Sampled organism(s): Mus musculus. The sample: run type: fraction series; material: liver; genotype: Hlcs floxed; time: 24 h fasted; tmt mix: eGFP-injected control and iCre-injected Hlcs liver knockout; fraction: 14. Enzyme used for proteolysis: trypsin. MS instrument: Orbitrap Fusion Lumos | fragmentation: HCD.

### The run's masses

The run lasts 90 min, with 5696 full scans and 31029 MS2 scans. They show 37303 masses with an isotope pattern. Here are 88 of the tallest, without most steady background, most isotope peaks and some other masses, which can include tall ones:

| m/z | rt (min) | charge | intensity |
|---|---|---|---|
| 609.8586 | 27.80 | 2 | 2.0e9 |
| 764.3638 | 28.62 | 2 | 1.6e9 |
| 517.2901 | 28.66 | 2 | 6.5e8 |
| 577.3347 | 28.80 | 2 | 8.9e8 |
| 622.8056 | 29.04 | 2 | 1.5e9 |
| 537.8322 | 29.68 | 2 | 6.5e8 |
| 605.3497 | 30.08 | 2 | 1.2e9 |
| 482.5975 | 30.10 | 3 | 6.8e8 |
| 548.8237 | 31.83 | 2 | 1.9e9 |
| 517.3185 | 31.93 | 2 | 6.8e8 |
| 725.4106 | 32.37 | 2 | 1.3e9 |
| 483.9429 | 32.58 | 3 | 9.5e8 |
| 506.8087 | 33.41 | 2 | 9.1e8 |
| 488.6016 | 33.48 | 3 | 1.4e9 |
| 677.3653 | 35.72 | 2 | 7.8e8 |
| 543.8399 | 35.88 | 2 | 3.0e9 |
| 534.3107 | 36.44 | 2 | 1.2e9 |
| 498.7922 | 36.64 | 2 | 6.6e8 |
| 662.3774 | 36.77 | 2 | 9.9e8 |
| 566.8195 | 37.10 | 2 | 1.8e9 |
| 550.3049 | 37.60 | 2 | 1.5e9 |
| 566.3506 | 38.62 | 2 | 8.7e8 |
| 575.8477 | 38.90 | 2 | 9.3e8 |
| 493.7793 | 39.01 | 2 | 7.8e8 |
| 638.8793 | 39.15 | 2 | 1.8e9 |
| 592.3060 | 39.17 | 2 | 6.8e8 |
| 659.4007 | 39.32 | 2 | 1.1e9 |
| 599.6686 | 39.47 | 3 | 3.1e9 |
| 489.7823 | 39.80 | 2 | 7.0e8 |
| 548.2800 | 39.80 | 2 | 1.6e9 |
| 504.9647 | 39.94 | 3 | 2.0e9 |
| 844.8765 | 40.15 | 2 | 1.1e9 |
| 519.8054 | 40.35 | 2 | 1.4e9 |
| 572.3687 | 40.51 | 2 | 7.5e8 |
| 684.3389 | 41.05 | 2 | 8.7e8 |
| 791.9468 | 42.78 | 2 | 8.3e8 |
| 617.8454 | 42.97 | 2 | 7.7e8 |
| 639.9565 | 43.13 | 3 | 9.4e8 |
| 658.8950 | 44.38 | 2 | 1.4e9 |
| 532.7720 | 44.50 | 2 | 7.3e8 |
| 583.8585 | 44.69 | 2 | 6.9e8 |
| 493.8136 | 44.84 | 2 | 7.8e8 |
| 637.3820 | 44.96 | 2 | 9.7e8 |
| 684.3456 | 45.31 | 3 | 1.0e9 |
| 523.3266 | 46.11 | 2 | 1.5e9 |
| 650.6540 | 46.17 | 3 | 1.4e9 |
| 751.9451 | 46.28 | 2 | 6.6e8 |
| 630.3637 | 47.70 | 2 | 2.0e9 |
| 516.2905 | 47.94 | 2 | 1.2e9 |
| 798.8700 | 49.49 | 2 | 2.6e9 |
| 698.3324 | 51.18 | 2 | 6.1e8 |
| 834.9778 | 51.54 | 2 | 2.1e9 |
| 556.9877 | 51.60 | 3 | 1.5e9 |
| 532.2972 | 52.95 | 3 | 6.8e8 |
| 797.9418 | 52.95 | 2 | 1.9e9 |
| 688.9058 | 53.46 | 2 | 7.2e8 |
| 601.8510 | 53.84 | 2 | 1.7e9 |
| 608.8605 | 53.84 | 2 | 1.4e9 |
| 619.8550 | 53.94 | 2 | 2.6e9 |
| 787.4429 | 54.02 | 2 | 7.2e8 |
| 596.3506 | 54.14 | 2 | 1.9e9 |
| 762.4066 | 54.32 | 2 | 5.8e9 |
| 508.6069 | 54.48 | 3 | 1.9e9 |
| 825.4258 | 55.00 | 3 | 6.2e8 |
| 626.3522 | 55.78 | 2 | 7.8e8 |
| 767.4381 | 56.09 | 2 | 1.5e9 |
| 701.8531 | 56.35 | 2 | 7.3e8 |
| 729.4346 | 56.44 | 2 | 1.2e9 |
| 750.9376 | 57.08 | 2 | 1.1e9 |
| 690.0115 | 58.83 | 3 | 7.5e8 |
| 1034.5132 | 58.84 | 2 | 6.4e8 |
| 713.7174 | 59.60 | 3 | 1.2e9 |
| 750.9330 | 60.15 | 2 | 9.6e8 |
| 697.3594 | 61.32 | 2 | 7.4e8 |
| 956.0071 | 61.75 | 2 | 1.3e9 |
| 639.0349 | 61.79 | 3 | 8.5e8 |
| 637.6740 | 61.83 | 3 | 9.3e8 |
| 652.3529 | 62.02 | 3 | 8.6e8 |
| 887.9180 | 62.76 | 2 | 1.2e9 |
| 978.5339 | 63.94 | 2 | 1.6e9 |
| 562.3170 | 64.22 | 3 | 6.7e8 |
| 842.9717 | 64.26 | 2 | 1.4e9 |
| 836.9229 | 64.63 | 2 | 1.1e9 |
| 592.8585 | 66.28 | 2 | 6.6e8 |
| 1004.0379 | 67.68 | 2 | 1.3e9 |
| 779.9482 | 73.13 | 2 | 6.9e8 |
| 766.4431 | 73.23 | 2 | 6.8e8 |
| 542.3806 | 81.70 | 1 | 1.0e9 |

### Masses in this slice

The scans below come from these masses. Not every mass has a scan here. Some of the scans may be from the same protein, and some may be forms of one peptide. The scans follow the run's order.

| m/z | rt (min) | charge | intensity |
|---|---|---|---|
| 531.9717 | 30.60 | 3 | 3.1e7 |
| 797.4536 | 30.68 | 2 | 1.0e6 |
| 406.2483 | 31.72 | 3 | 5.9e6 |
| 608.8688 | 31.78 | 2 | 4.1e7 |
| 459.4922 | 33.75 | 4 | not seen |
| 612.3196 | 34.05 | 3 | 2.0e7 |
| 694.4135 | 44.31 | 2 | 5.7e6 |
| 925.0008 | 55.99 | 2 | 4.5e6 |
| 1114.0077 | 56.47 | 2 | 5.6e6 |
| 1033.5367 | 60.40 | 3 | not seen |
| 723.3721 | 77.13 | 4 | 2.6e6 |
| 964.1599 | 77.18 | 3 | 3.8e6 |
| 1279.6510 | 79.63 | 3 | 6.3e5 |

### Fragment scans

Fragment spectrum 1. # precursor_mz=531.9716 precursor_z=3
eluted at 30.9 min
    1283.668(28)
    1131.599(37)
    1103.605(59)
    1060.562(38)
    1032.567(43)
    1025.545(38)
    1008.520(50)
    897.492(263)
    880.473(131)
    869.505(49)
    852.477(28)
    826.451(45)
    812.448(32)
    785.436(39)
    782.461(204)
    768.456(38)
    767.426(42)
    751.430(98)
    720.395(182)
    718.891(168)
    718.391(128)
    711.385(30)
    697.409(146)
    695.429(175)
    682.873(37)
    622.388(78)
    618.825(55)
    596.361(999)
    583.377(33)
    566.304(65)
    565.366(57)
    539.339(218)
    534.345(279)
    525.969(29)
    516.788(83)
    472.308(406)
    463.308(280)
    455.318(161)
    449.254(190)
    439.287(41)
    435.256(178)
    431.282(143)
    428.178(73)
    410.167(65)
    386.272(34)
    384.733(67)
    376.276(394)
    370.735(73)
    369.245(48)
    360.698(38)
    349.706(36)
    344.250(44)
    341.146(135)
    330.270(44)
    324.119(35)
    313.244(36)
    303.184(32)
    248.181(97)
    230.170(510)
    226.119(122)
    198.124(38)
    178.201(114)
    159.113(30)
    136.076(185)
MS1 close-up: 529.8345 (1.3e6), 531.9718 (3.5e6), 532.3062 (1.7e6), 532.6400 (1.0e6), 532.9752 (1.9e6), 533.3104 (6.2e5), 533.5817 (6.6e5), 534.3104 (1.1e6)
Leading candidate: [TMT6plex]-RPVGEEYASK[TMT6plex]
Confidence in the match: very strong, 99%
Explained peaks: y1 +K[TMT6plex] 376.276, y2 +S 463.308, y3 +A 534.345, y4 +Y 697.409, y5 +E 826.451, b1 +[TMT6plex]-R 386.272, b5 768.456, b5^2 384.733, b6 +E 897.492, b6^2 449.254, b7 +Y 1060.562, b8 +A 1131.599, b8^2 566.304, b3-NH3 565.366, b4-NH3 622.388, b5-NH3 751.430, b6-NH3 880.473, a6 869.505, a7 1032.567, a8 1103.605, precursor-H2O^3 525.969, imm(Y) 136.076, intact tag 230.170

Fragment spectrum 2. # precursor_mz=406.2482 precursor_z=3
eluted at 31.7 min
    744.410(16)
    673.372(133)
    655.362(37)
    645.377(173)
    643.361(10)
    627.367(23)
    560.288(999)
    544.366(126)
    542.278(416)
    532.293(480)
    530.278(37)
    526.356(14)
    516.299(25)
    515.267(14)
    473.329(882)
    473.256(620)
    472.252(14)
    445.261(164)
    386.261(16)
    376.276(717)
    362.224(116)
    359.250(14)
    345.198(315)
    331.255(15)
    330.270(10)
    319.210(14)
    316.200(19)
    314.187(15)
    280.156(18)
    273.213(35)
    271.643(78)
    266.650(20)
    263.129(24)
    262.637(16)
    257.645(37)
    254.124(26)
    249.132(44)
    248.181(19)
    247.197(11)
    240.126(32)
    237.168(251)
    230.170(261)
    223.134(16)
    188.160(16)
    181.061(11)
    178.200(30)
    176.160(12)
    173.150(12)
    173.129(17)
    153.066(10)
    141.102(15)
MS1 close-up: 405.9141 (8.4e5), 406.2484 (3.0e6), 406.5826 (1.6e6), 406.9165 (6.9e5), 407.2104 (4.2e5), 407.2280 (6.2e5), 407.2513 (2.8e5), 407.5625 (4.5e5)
Leading candidate: [TMT6plex]-DQSIAPK[TMT6plex]
Confidence in the match: very strong, 99%
Explained peaks: y1 +K[TMT6plex] 376.276, y2 +P 473.329, y2^2 237.168, y3 +A 544.366, b1 +[TMT6plex]-D 345.198, b2 +Q 473.256, b3 +S 560.288, b4 +I 673.372, b5 +A 744.410, y1-NH3 359.250, y3-H2O 526.356, b3-H2O 542.278, b4-H2O 655.362, a2 445.261, a3 532.293, a4 645.377, intact tag 230.170

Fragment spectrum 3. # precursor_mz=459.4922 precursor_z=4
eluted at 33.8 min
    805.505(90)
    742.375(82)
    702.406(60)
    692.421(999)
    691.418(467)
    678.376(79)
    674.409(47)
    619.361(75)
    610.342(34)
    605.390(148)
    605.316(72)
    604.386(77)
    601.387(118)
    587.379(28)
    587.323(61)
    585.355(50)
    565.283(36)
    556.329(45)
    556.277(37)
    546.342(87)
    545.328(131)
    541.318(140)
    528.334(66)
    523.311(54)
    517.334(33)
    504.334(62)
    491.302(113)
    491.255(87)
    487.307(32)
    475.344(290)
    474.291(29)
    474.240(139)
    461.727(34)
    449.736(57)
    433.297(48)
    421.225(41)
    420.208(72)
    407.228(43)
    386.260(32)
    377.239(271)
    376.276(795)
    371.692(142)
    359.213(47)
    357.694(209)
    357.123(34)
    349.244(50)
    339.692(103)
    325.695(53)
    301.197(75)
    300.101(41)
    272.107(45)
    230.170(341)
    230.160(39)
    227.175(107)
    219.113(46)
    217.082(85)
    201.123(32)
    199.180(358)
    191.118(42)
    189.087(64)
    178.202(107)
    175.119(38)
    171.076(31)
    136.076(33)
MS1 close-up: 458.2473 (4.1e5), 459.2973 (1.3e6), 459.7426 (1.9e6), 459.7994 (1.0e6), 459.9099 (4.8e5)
Leading candidate: [TMT6plex]-LM[Oxidation]DHVGTEPSM[Oxidation]K[TMT6plex]
Confidence in the match: very strong, 99%
Explained peaks: y1 +K[TMT6plex] 376.276, y2 +M[Oxidation] 523.311, y3 +S 610.342, b3 +[TMT6plex]-LM[Oxidation]D 605.316, b4 +H 742.375, b4^2 371.692, b5^2 +V 421.225, b6^2 +G 449.736, y3-CH4SO 546.342, b3-CH4SO 541.318, b4-CH4SO 678.376, b7-H2O^2 491.255, intact tag 230.170

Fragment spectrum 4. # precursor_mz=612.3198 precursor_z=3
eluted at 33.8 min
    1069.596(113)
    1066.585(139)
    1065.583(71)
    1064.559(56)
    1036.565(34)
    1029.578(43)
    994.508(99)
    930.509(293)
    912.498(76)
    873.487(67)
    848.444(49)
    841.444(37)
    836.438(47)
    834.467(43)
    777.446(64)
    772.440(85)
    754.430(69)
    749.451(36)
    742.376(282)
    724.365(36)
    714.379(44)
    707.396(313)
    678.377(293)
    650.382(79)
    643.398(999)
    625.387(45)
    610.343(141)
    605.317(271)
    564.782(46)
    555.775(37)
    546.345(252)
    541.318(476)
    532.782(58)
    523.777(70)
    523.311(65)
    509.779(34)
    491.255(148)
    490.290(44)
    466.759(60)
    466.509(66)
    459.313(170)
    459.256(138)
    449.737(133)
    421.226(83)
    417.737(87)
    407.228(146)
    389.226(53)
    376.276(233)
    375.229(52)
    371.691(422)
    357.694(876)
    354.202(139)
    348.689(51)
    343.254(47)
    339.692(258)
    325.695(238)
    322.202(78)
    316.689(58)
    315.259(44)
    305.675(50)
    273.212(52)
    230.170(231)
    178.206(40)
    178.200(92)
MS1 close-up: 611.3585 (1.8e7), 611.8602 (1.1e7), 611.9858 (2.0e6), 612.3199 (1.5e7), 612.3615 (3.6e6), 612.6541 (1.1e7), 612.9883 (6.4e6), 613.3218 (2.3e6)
The same neutral mass as scan 3, at another charge and at about the same time. Shared peaks include that scan's b3, b4, b4^2, b5^2, b6^2, y1, y2 and y3.
Leading candidate: [TMT6plex]-LM[Oxidation]DHVGTEPSM[Oxidation]K[TMT6plex]
Confidence in the match: very strong, 99%
Explained peaks: y1 +K[TMT6plex] 376.276, y2 +M[Oxidation] 523.311, y3 +S 610.343, y3^2 305.675, y4 +P 707.396, y4^2 354.202, y5 +E 836.438, y7 +GT 994.508, b1 +[TMT6plex]-L 343.254, b2 +M[Oxidation] 490.290, b3 +D 605.317, b4 +H 742.376, b4^2 371.691, b5 +V 841.444, b5^2 421.226, b6^2 +G 449.737, b8^2 +TE 564.782, y2-CH4SO 459.313, y3-CH4SO 546.345, y4-CH4SO 643.398, y4-CH4SO^2 322.202, y5-CH4SO 772.440, y6-CH4SO 873.487, y7-CH4SO 930.509, y8-CH4SO 1029.578, b3-CH4SO 541.318, b4-CH4SO 678.377, b4-H2O 724.365, b5-CH4SO 777.446, b6-CH4SO 834.467, b7-H2O^2 491.255, b8-CH4SO 1064.559, b8-H2O^2 555.775, a1 315.259, a4 714.379, intact tag 230.170

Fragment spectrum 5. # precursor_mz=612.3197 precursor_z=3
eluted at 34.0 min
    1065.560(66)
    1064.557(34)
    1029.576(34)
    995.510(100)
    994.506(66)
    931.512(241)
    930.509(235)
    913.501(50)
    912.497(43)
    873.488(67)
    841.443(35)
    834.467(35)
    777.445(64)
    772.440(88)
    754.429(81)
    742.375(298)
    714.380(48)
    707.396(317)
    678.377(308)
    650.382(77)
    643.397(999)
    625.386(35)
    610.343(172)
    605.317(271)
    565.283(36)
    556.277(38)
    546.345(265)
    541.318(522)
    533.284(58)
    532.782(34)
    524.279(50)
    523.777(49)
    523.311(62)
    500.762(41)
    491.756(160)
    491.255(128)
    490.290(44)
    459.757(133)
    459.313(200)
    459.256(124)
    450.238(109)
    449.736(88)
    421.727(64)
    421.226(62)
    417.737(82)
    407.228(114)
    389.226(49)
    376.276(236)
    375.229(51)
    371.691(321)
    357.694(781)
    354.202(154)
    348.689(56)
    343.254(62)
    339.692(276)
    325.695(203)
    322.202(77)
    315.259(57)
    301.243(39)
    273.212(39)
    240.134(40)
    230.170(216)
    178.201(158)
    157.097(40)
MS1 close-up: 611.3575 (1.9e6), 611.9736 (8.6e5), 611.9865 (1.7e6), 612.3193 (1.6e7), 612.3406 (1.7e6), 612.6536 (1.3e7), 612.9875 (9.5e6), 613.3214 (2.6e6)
Same precursor as scan 4 and at about the same time. Shared peaks include that scan's b5^2, b6^2, y1, y2, y3, y4, y4^2 and y7.
Leading candidate: [TMT6plex]-LM[Oxidation]DHVGTEPSM[Oxidation]K[TMT6plex]
Confidence in the match: very strong, 99%
Explained peaks: y1 +K[TMT6plex] 376.276, y2 +M[Oxidation] 523.311, y3 +S 610.343, y4 +P 707.396, y4^2 354.202, y7 +GTE 994.506, b1 +[TMT6plex]-L 343.254, b2 +M[Oxidation] 490.290, b3 +D 605.317, b4 +H 742.375, b4^2 371.691, b5 +V 841.443, b5^2 421.226, b6^2 +G 449.736, y2-CH4SO 459.313, y3-CH4SO 546.345, y4-CH4SO 643.397, y4-CH4SO^2 322.202, y5-CH4SO 772.440, y6-CH4SO 873.488, y7-CH4SO 930.509, y8-CH4SO 1029.576, b3-CH4SO 541.318, b4-CH4SO 678.377, b5-CH4SO 777.445, b6-CH4SO 834.467, b7-H2O^2 491.255, b8-CH4SO 1064.557, a1 315.259, a4 714.380, intact tag 230.170, b5^2 iso1 421.727, y7-CH4SO iso1 931.512

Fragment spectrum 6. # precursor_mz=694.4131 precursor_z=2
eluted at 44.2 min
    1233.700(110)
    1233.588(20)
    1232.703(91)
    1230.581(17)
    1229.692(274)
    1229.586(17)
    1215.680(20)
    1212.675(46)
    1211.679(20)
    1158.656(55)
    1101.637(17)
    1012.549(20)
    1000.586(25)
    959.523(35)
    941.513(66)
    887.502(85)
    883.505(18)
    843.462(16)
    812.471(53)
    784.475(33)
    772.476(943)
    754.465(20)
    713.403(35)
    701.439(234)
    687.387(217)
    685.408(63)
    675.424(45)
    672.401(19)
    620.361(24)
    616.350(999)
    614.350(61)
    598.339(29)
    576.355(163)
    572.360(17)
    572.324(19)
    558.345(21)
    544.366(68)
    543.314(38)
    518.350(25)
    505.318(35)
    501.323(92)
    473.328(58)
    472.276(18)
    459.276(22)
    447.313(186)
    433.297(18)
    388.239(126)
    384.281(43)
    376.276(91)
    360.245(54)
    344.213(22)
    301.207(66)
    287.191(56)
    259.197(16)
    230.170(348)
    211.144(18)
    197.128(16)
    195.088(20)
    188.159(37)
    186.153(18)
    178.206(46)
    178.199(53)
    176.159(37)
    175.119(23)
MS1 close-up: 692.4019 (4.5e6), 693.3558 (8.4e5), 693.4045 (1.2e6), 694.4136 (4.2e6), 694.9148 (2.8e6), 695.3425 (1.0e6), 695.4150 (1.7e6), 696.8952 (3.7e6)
Leading candidate: [TMT6plex]-ASLDAEVPK[TMT6plex]
Confidence in the match: very strong, 99%
Explained peaks: y1 +K[TMT6plex] 376.276, y2 +P 473.328, y4 +EV 701.439, y5 +A 772.476, y6 +D 887.502, y7 +L 1000.586, b1 +[TMT6plex]-A 301.207, b2 +S 388.239, b3 +L 501.323, b4 +D 616.350, b5 +A 687.387, b8 +EVP 1012.549, y5-H2O 754.465, b4-H2O 598.339, a2 360.245, precursor-H2O^2 685.408, int(VP) 197.128, intact tag 230.170

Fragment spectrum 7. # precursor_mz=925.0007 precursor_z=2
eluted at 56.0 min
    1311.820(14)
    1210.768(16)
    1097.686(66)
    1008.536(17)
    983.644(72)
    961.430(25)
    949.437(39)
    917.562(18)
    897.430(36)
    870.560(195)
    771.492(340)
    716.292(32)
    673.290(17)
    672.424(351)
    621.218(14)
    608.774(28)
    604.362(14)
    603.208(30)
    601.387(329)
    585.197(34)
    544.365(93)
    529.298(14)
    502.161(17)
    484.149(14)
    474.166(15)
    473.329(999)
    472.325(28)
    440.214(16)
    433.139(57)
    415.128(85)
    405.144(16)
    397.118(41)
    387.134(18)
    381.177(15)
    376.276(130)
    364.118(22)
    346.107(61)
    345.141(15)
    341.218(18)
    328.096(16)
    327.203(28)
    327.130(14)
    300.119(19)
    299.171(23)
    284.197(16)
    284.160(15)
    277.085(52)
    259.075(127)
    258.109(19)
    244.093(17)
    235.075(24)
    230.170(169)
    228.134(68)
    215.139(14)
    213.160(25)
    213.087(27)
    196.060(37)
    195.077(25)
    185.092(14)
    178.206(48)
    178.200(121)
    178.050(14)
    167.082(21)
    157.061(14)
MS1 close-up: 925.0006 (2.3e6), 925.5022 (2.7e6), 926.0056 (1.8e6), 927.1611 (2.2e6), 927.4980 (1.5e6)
Leading candidate: EM[Oxidation]SSSTLNLVVAGAPK[TMT6plex]
Confidence in the match: very strong, 99%
Explained peaks: y1 +K[TMT6plex] 376.276, y2 +P 473.329, y3 +A 544.365, y4 +G 601.387, y5 +A 672.424, y6 +V 771.492, y7 +V 870.560, y8 +L 983.644, y9 +N 1097.686, y10 +L 1210.768, y11 +T 1311.820, b2 +EM[Oxidation] 277.085, b3 +S 364.118, b2-CH4SO 213.087, b2-H2O 259.075, b3-CH4SO 300.119, b3-H2O 346.107, b4-H2O 433.139, b6-H2O 621.218, b9-H2O 961.430, int(LV) 213.160, int(TL) 215.139, int(LN) 228.134, int(M[Oxidation]S) 235.075, int(VAGA) 299.171, int(NLV) 327.203, int(LNL) 341.218, intact tag 230.170

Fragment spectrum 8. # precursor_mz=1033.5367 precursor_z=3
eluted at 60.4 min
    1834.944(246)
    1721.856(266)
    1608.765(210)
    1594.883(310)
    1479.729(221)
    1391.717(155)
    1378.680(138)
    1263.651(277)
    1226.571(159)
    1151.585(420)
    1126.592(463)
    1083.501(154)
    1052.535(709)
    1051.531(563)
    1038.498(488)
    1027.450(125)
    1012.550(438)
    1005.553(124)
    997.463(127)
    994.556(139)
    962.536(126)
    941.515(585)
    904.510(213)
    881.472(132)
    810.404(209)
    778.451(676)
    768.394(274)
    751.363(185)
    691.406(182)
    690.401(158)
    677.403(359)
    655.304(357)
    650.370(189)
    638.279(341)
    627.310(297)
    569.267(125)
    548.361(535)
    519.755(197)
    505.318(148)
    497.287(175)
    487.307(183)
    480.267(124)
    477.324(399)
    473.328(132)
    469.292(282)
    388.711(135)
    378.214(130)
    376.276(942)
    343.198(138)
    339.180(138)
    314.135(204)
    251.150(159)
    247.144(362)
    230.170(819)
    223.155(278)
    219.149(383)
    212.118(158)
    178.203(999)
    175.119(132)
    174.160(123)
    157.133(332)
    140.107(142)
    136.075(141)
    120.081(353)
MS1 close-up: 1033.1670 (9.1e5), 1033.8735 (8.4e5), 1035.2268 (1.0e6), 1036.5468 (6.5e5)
Leading candidate: FVIHPESNNLIIIETDHNAYTEATK[TMT6plex]
Confidence in the match: very strong, 99%
Explained peaks: y1 +K[TMT6plex] 376.276, y2 +T 477.324, y3 +A 548.361, y4 +E 677.403, y5 +T 778.451, y6 +Y 941.515, y7 +A 1012.550, y8 +N 1126.592, y9 +H 1263.651, y10 +D 1378.680, y11 +T 1479.729, y12 +E 1608.765, y13 +I 1721.856, y14 +I 1834.944, b2 +FV 247.144, b4 +IH 497.287, b9 1038.498, b9^2 519.755, b10 +L 1151.585, a2 219.149, a4 469.292, int(IH-CO) 223.155, int(IH) 251.150, int(PES) 314.135, int(PESNNL) 655.304, imm(F) 120.081, imm(Y) 136.075, intact tag 230.170

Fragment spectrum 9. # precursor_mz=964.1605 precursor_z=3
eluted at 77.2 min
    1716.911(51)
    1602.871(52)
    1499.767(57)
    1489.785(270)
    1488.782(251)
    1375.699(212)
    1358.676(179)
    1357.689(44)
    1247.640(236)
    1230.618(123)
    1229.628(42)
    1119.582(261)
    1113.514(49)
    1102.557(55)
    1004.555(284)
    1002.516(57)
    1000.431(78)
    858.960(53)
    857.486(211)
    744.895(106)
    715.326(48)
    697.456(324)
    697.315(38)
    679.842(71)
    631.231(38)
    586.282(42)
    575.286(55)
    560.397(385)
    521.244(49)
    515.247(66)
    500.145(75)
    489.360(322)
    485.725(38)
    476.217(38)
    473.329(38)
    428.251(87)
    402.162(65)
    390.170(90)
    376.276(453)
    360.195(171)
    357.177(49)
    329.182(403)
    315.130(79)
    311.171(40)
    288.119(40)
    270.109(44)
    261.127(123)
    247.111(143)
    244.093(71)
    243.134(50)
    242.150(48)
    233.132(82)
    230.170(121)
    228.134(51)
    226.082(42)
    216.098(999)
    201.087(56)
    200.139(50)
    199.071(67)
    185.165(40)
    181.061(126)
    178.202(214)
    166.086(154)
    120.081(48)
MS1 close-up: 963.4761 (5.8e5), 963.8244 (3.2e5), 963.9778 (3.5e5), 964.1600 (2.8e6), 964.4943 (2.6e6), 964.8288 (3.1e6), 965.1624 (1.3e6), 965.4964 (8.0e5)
Leading candidate: SQIVM[Oxidation]LEASAENILQQDFC[Carbamidomethyl]HAIK[TMT6plex]
Confidence in the match: very strong, 99%
Explained peaks: y1 +K[TMT6plex] 376.276, y2 +I 489.360, y3 +A 560.397, y4 +H 697.456, y5 +C[Carbamidomethyl] 857.486, y6 +F 1004.555, y7 +D 1119.582, y8 +Q 1247.640, y9 +Q 1375.699, y10 +L 1488.782, y10^2 744.895, b2 +SQ 216.098, b3 +I 329.182, b4 +V 428.251, b5 +M[Oxidation] 575.286, y7-NH3 1102.557, y8-H2O 1229.628, y8-NH3 1230.618, y9-H2O 1357.689, y9-NH3 1358.676, y9-NH3^2 679.842, b2-NH3 199.071, b3-H2O 311.171, int(NI-CO) 200.139, int(EA) 201.087, int(EN-H2O) 226.082, int(NI) 228.134, int(M[Oxidation]L-CO) 233.132, int(QI) 242.150, int(LE) 243.134, int(EN) 244.093, int(VM[Oxidation]) 247.111, int(M[Oxidation]L) 261.127, int(EAS-H2O) 270.109, int(EAS) 288.119, int(AEN) 315.130, int(ENI) 357.177, int(IVM[Oxidation]) 360.195, int(M[Oxidation]LE) 390.170, int(SAEN) 402.162, imm(F) 120.081, intact tag 230.170, y10 iso1 1489.785

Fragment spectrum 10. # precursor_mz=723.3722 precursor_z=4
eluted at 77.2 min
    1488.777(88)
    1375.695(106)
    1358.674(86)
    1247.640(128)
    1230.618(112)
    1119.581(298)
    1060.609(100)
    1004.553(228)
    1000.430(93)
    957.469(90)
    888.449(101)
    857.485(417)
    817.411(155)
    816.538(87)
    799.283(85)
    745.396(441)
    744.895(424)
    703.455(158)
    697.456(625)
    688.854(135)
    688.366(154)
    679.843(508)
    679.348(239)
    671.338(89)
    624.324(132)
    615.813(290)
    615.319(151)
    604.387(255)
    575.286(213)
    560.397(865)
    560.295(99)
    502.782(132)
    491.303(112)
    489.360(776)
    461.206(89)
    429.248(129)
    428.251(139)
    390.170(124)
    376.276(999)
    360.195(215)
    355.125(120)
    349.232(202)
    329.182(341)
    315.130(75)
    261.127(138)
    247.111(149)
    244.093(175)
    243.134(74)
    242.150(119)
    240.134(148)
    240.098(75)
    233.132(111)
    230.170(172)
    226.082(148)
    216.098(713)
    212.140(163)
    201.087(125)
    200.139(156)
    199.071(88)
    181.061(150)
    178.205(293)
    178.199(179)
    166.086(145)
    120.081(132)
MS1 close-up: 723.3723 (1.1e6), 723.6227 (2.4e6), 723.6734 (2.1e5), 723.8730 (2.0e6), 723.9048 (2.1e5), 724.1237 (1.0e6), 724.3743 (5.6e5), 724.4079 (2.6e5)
The same neutral mass as scan 9, at another charge and at about the same time. The peaks in common include scan 9's y4, y5, y6, y7, y8, y9, y10 and y10^2.
Leading candidate: SQIVM[Oxidation]LEASAENILQQDFC[Carbamidomethyl]HAIK[TMT6plex]
Confidence in the match: very strong, 99%
Explained peaks: y1 +K[TMT6plex] 376.276, y2 +I 489.360, y3 +A 560.397, y4 +H 697.456, y4^2 349.232, y5 +C[Carbamidomethyl] 857.485, y5^2 429.248, y6 +F 1004.553, y6^2 502.782, y7 +D 1119.581, y7^2 560.295, y8 +Q 1247.640, y8^2 624.324, y9 +Q 1375.695, y10 +L 1488.777, y10^2 744.895, b2 +SQ 216.098, b3 +I 329.182, b4 +V 428.251, b5 +M[Oxidation] 575.286, b6 +L 688.366, b7 +E 817.411, b8 +A 888.449, y8-NH3 1230.618, y8-H2O^2 615.319, y8-NH3^2 615.813, y9-NH3 1358.674, y9-H2O^2 679.348, y9-NH3^2 679.843, b2-NH3 199.071, b6-NH3 671.338, b9-H2O 957.469, int(EA) 201.087, int(EN-H2O) 226.082, int(M[Oxidation]L-CO) 233.132, int(QI) 242.150, int(LE) 243.134, int(EN) 244.093, int(VM[Oxidation]) 247.111, int(M[Oxidation]L) 261.127, int(AEN) 315.130, int(IVM[Oxidation]) 360.195, int(M[Oxidation]LE) 390.170, int(M[Oxidation]LEA) 461.206, imm(F) 120.081, intact tag 230.170, y10^2 iso1 745.396

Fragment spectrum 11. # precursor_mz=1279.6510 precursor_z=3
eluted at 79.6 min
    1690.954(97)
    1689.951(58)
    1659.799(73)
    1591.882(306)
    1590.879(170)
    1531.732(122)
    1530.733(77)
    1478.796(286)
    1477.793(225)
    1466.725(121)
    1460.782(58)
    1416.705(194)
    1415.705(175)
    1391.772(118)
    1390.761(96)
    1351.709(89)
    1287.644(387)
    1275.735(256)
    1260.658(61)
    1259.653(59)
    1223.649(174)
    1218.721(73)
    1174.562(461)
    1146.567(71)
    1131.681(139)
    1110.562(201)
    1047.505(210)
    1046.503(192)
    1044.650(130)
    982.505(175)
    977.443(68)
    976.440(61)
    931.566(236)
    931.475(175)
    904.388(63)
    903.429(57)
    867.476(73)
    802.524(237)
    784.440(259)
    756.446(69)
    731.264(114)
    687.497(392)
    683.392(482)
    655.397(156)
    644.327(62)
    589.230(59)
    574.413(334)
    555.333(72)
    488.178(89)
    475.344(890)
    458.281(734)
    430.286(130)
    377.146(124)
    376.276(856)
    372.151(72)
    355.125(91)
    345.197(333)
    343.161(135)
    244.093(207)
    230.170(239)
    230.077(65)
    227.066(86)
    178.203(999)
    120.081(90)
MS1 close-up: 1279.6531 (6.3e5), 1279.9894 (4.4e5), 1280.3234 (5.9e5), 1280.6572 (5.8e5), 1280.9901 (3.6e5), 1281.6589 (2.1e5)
Leading candidate: [TMT6plex]-DLPQTM[Oxidation]DQIQDQFNDLVISDGSSLEDLVVK[TMT6plex]
Confidence in the match: very strong, 99%
Explained peaks: y1 +K[TMT6plex] 376.276, y2 +V 475.344, y3 +V 574.413, y4 +L 687.497, y5 +D 802.524, y6 +E 931.566, y7 +L 1044.650, y8 +S 1131.681, y9 +S 1218.721, y10 +G 1275.735, y11 +D 1390.761, y12 +S 1477.793, y13 +I 1590.879, y14 +V 1689.951, b1 +[TMT6plex]-D 345.197, b2 +L 458.281, b3 +P 555.333, b4 +Q 683.392, b5 +T 784.440, b6 +M[Oxidation] 931.475, b7 +D 1046.503, b8 +Q 1174.562, b9 +I 1287.644, b10 +Q 1415.705, b11 +D 1530.733, b6-CH4SO 867.476, b7-CH4SO 982.505, b8-CH4SO 1110.562, b9-CH4SO 1223.649, b10-CH4SO 1351.709, b11-CH4SO 1466.725, a2 430.286, a4 655.397, a5 756.446, a8 1146.567, a9 1259.653, int(ND) 230.077, int(DQ) 244.093, int(NDL) 343.161, int(QDQ) 372.151, int(FND) 377.146, int(PQTM[Oxidation]D) 589.230, imm(F) 120.081, intact tag 230.170, b7 iso1 1047.505, a9 iso1 1260.658, y11 iso1 1391.772, b10 iso1 1416.705, y12 iso1 1478.796, b11 iso1 1531.732, y13 iso1 1591.882, y14 iso1 1690.954

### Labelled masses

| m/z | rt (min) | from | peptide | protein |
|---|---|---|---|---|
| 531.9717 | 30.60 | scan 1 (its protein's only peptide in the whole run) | [TMT6plex]-RPVGEEYASK[TMT6plex] | Hdhd3 (rests on one peptide) |
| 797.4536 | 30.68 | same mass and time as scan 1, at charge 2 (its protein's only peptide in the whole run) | [TMT6plex]-RPVGEEYASK[TMT6plex] | Hdhd3 (rests on one peptide) |
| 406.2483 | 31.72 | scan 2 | [TMT6plex]-DQSIAPK[TMT6plex] | Rpn2 |
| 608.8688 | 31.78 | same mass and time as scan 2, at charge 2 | [TMT6plex]-DQSIAPK[TMT6plex] | Rpn2 |
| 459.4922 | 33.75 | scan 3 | [TMT6plex]-LM[Oxidation]DHVGTEPSM[Oxidation]K[TMT6plex] | Rpn2 |
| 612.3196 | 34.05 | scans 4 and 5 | [TMT6plex]-LM[Oxidation]DHVGTEPSM[Oxidation]K[TMT6plex] | Rpn2 |
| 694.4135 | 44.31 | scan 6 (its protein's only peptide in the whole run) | [TMT6plex]-ASLDAEVPK[TMT6plex] | Tmem247 (rests on one peptide) |
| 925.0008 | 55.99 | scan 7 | EM[Oxidation]SSSTLNLVVAGAPK[TMT6plex] | Pnpt1 |
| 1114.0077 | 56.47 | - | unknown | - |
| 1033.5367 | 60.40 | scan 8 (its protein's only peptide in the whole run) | FVIHPESNNLIIIETDHNAYTEATK[TMT6plex] | Sf3b3 (rests on one peptide) |
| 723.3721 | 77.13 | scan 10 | SQIVM[Oxidation]LEASAENILQQDFC[Carbamidomethyl]HAIK[TMT6plex] | Pnpt1 |
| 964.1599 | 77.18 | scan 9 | SQIVM[Oxidation]LEASAENILQQDFC[Carbamidomethyl]HAIK[TMT6plex] | Pnpt1 |
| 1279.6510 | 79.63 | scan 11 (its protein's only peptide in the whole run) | [TMT6plex]-DLPQTM[Oxidation]DQIQDQFNDLVISDGSSLEDLVVK[TMT6plex] | Paip2 (rests on one peptide) |

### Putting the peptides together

- Scans 2, 3, 4 and 5: 2 peptides of Dolichyl-diphosphooligosaccharide--protein glycosyltransferase subunit 2 (Rpn2, Q9DBG6). These scans cover residues 218-229 and 386-392 of its 631 residues.
- Scans 7, 9 and 10: 2 peptides of Polyribonucleotide nucleotidyltransferase 1, mitochondrial (Pnpt1, Q8K1R3). These scans cover residues 208-246 of its 783 residues.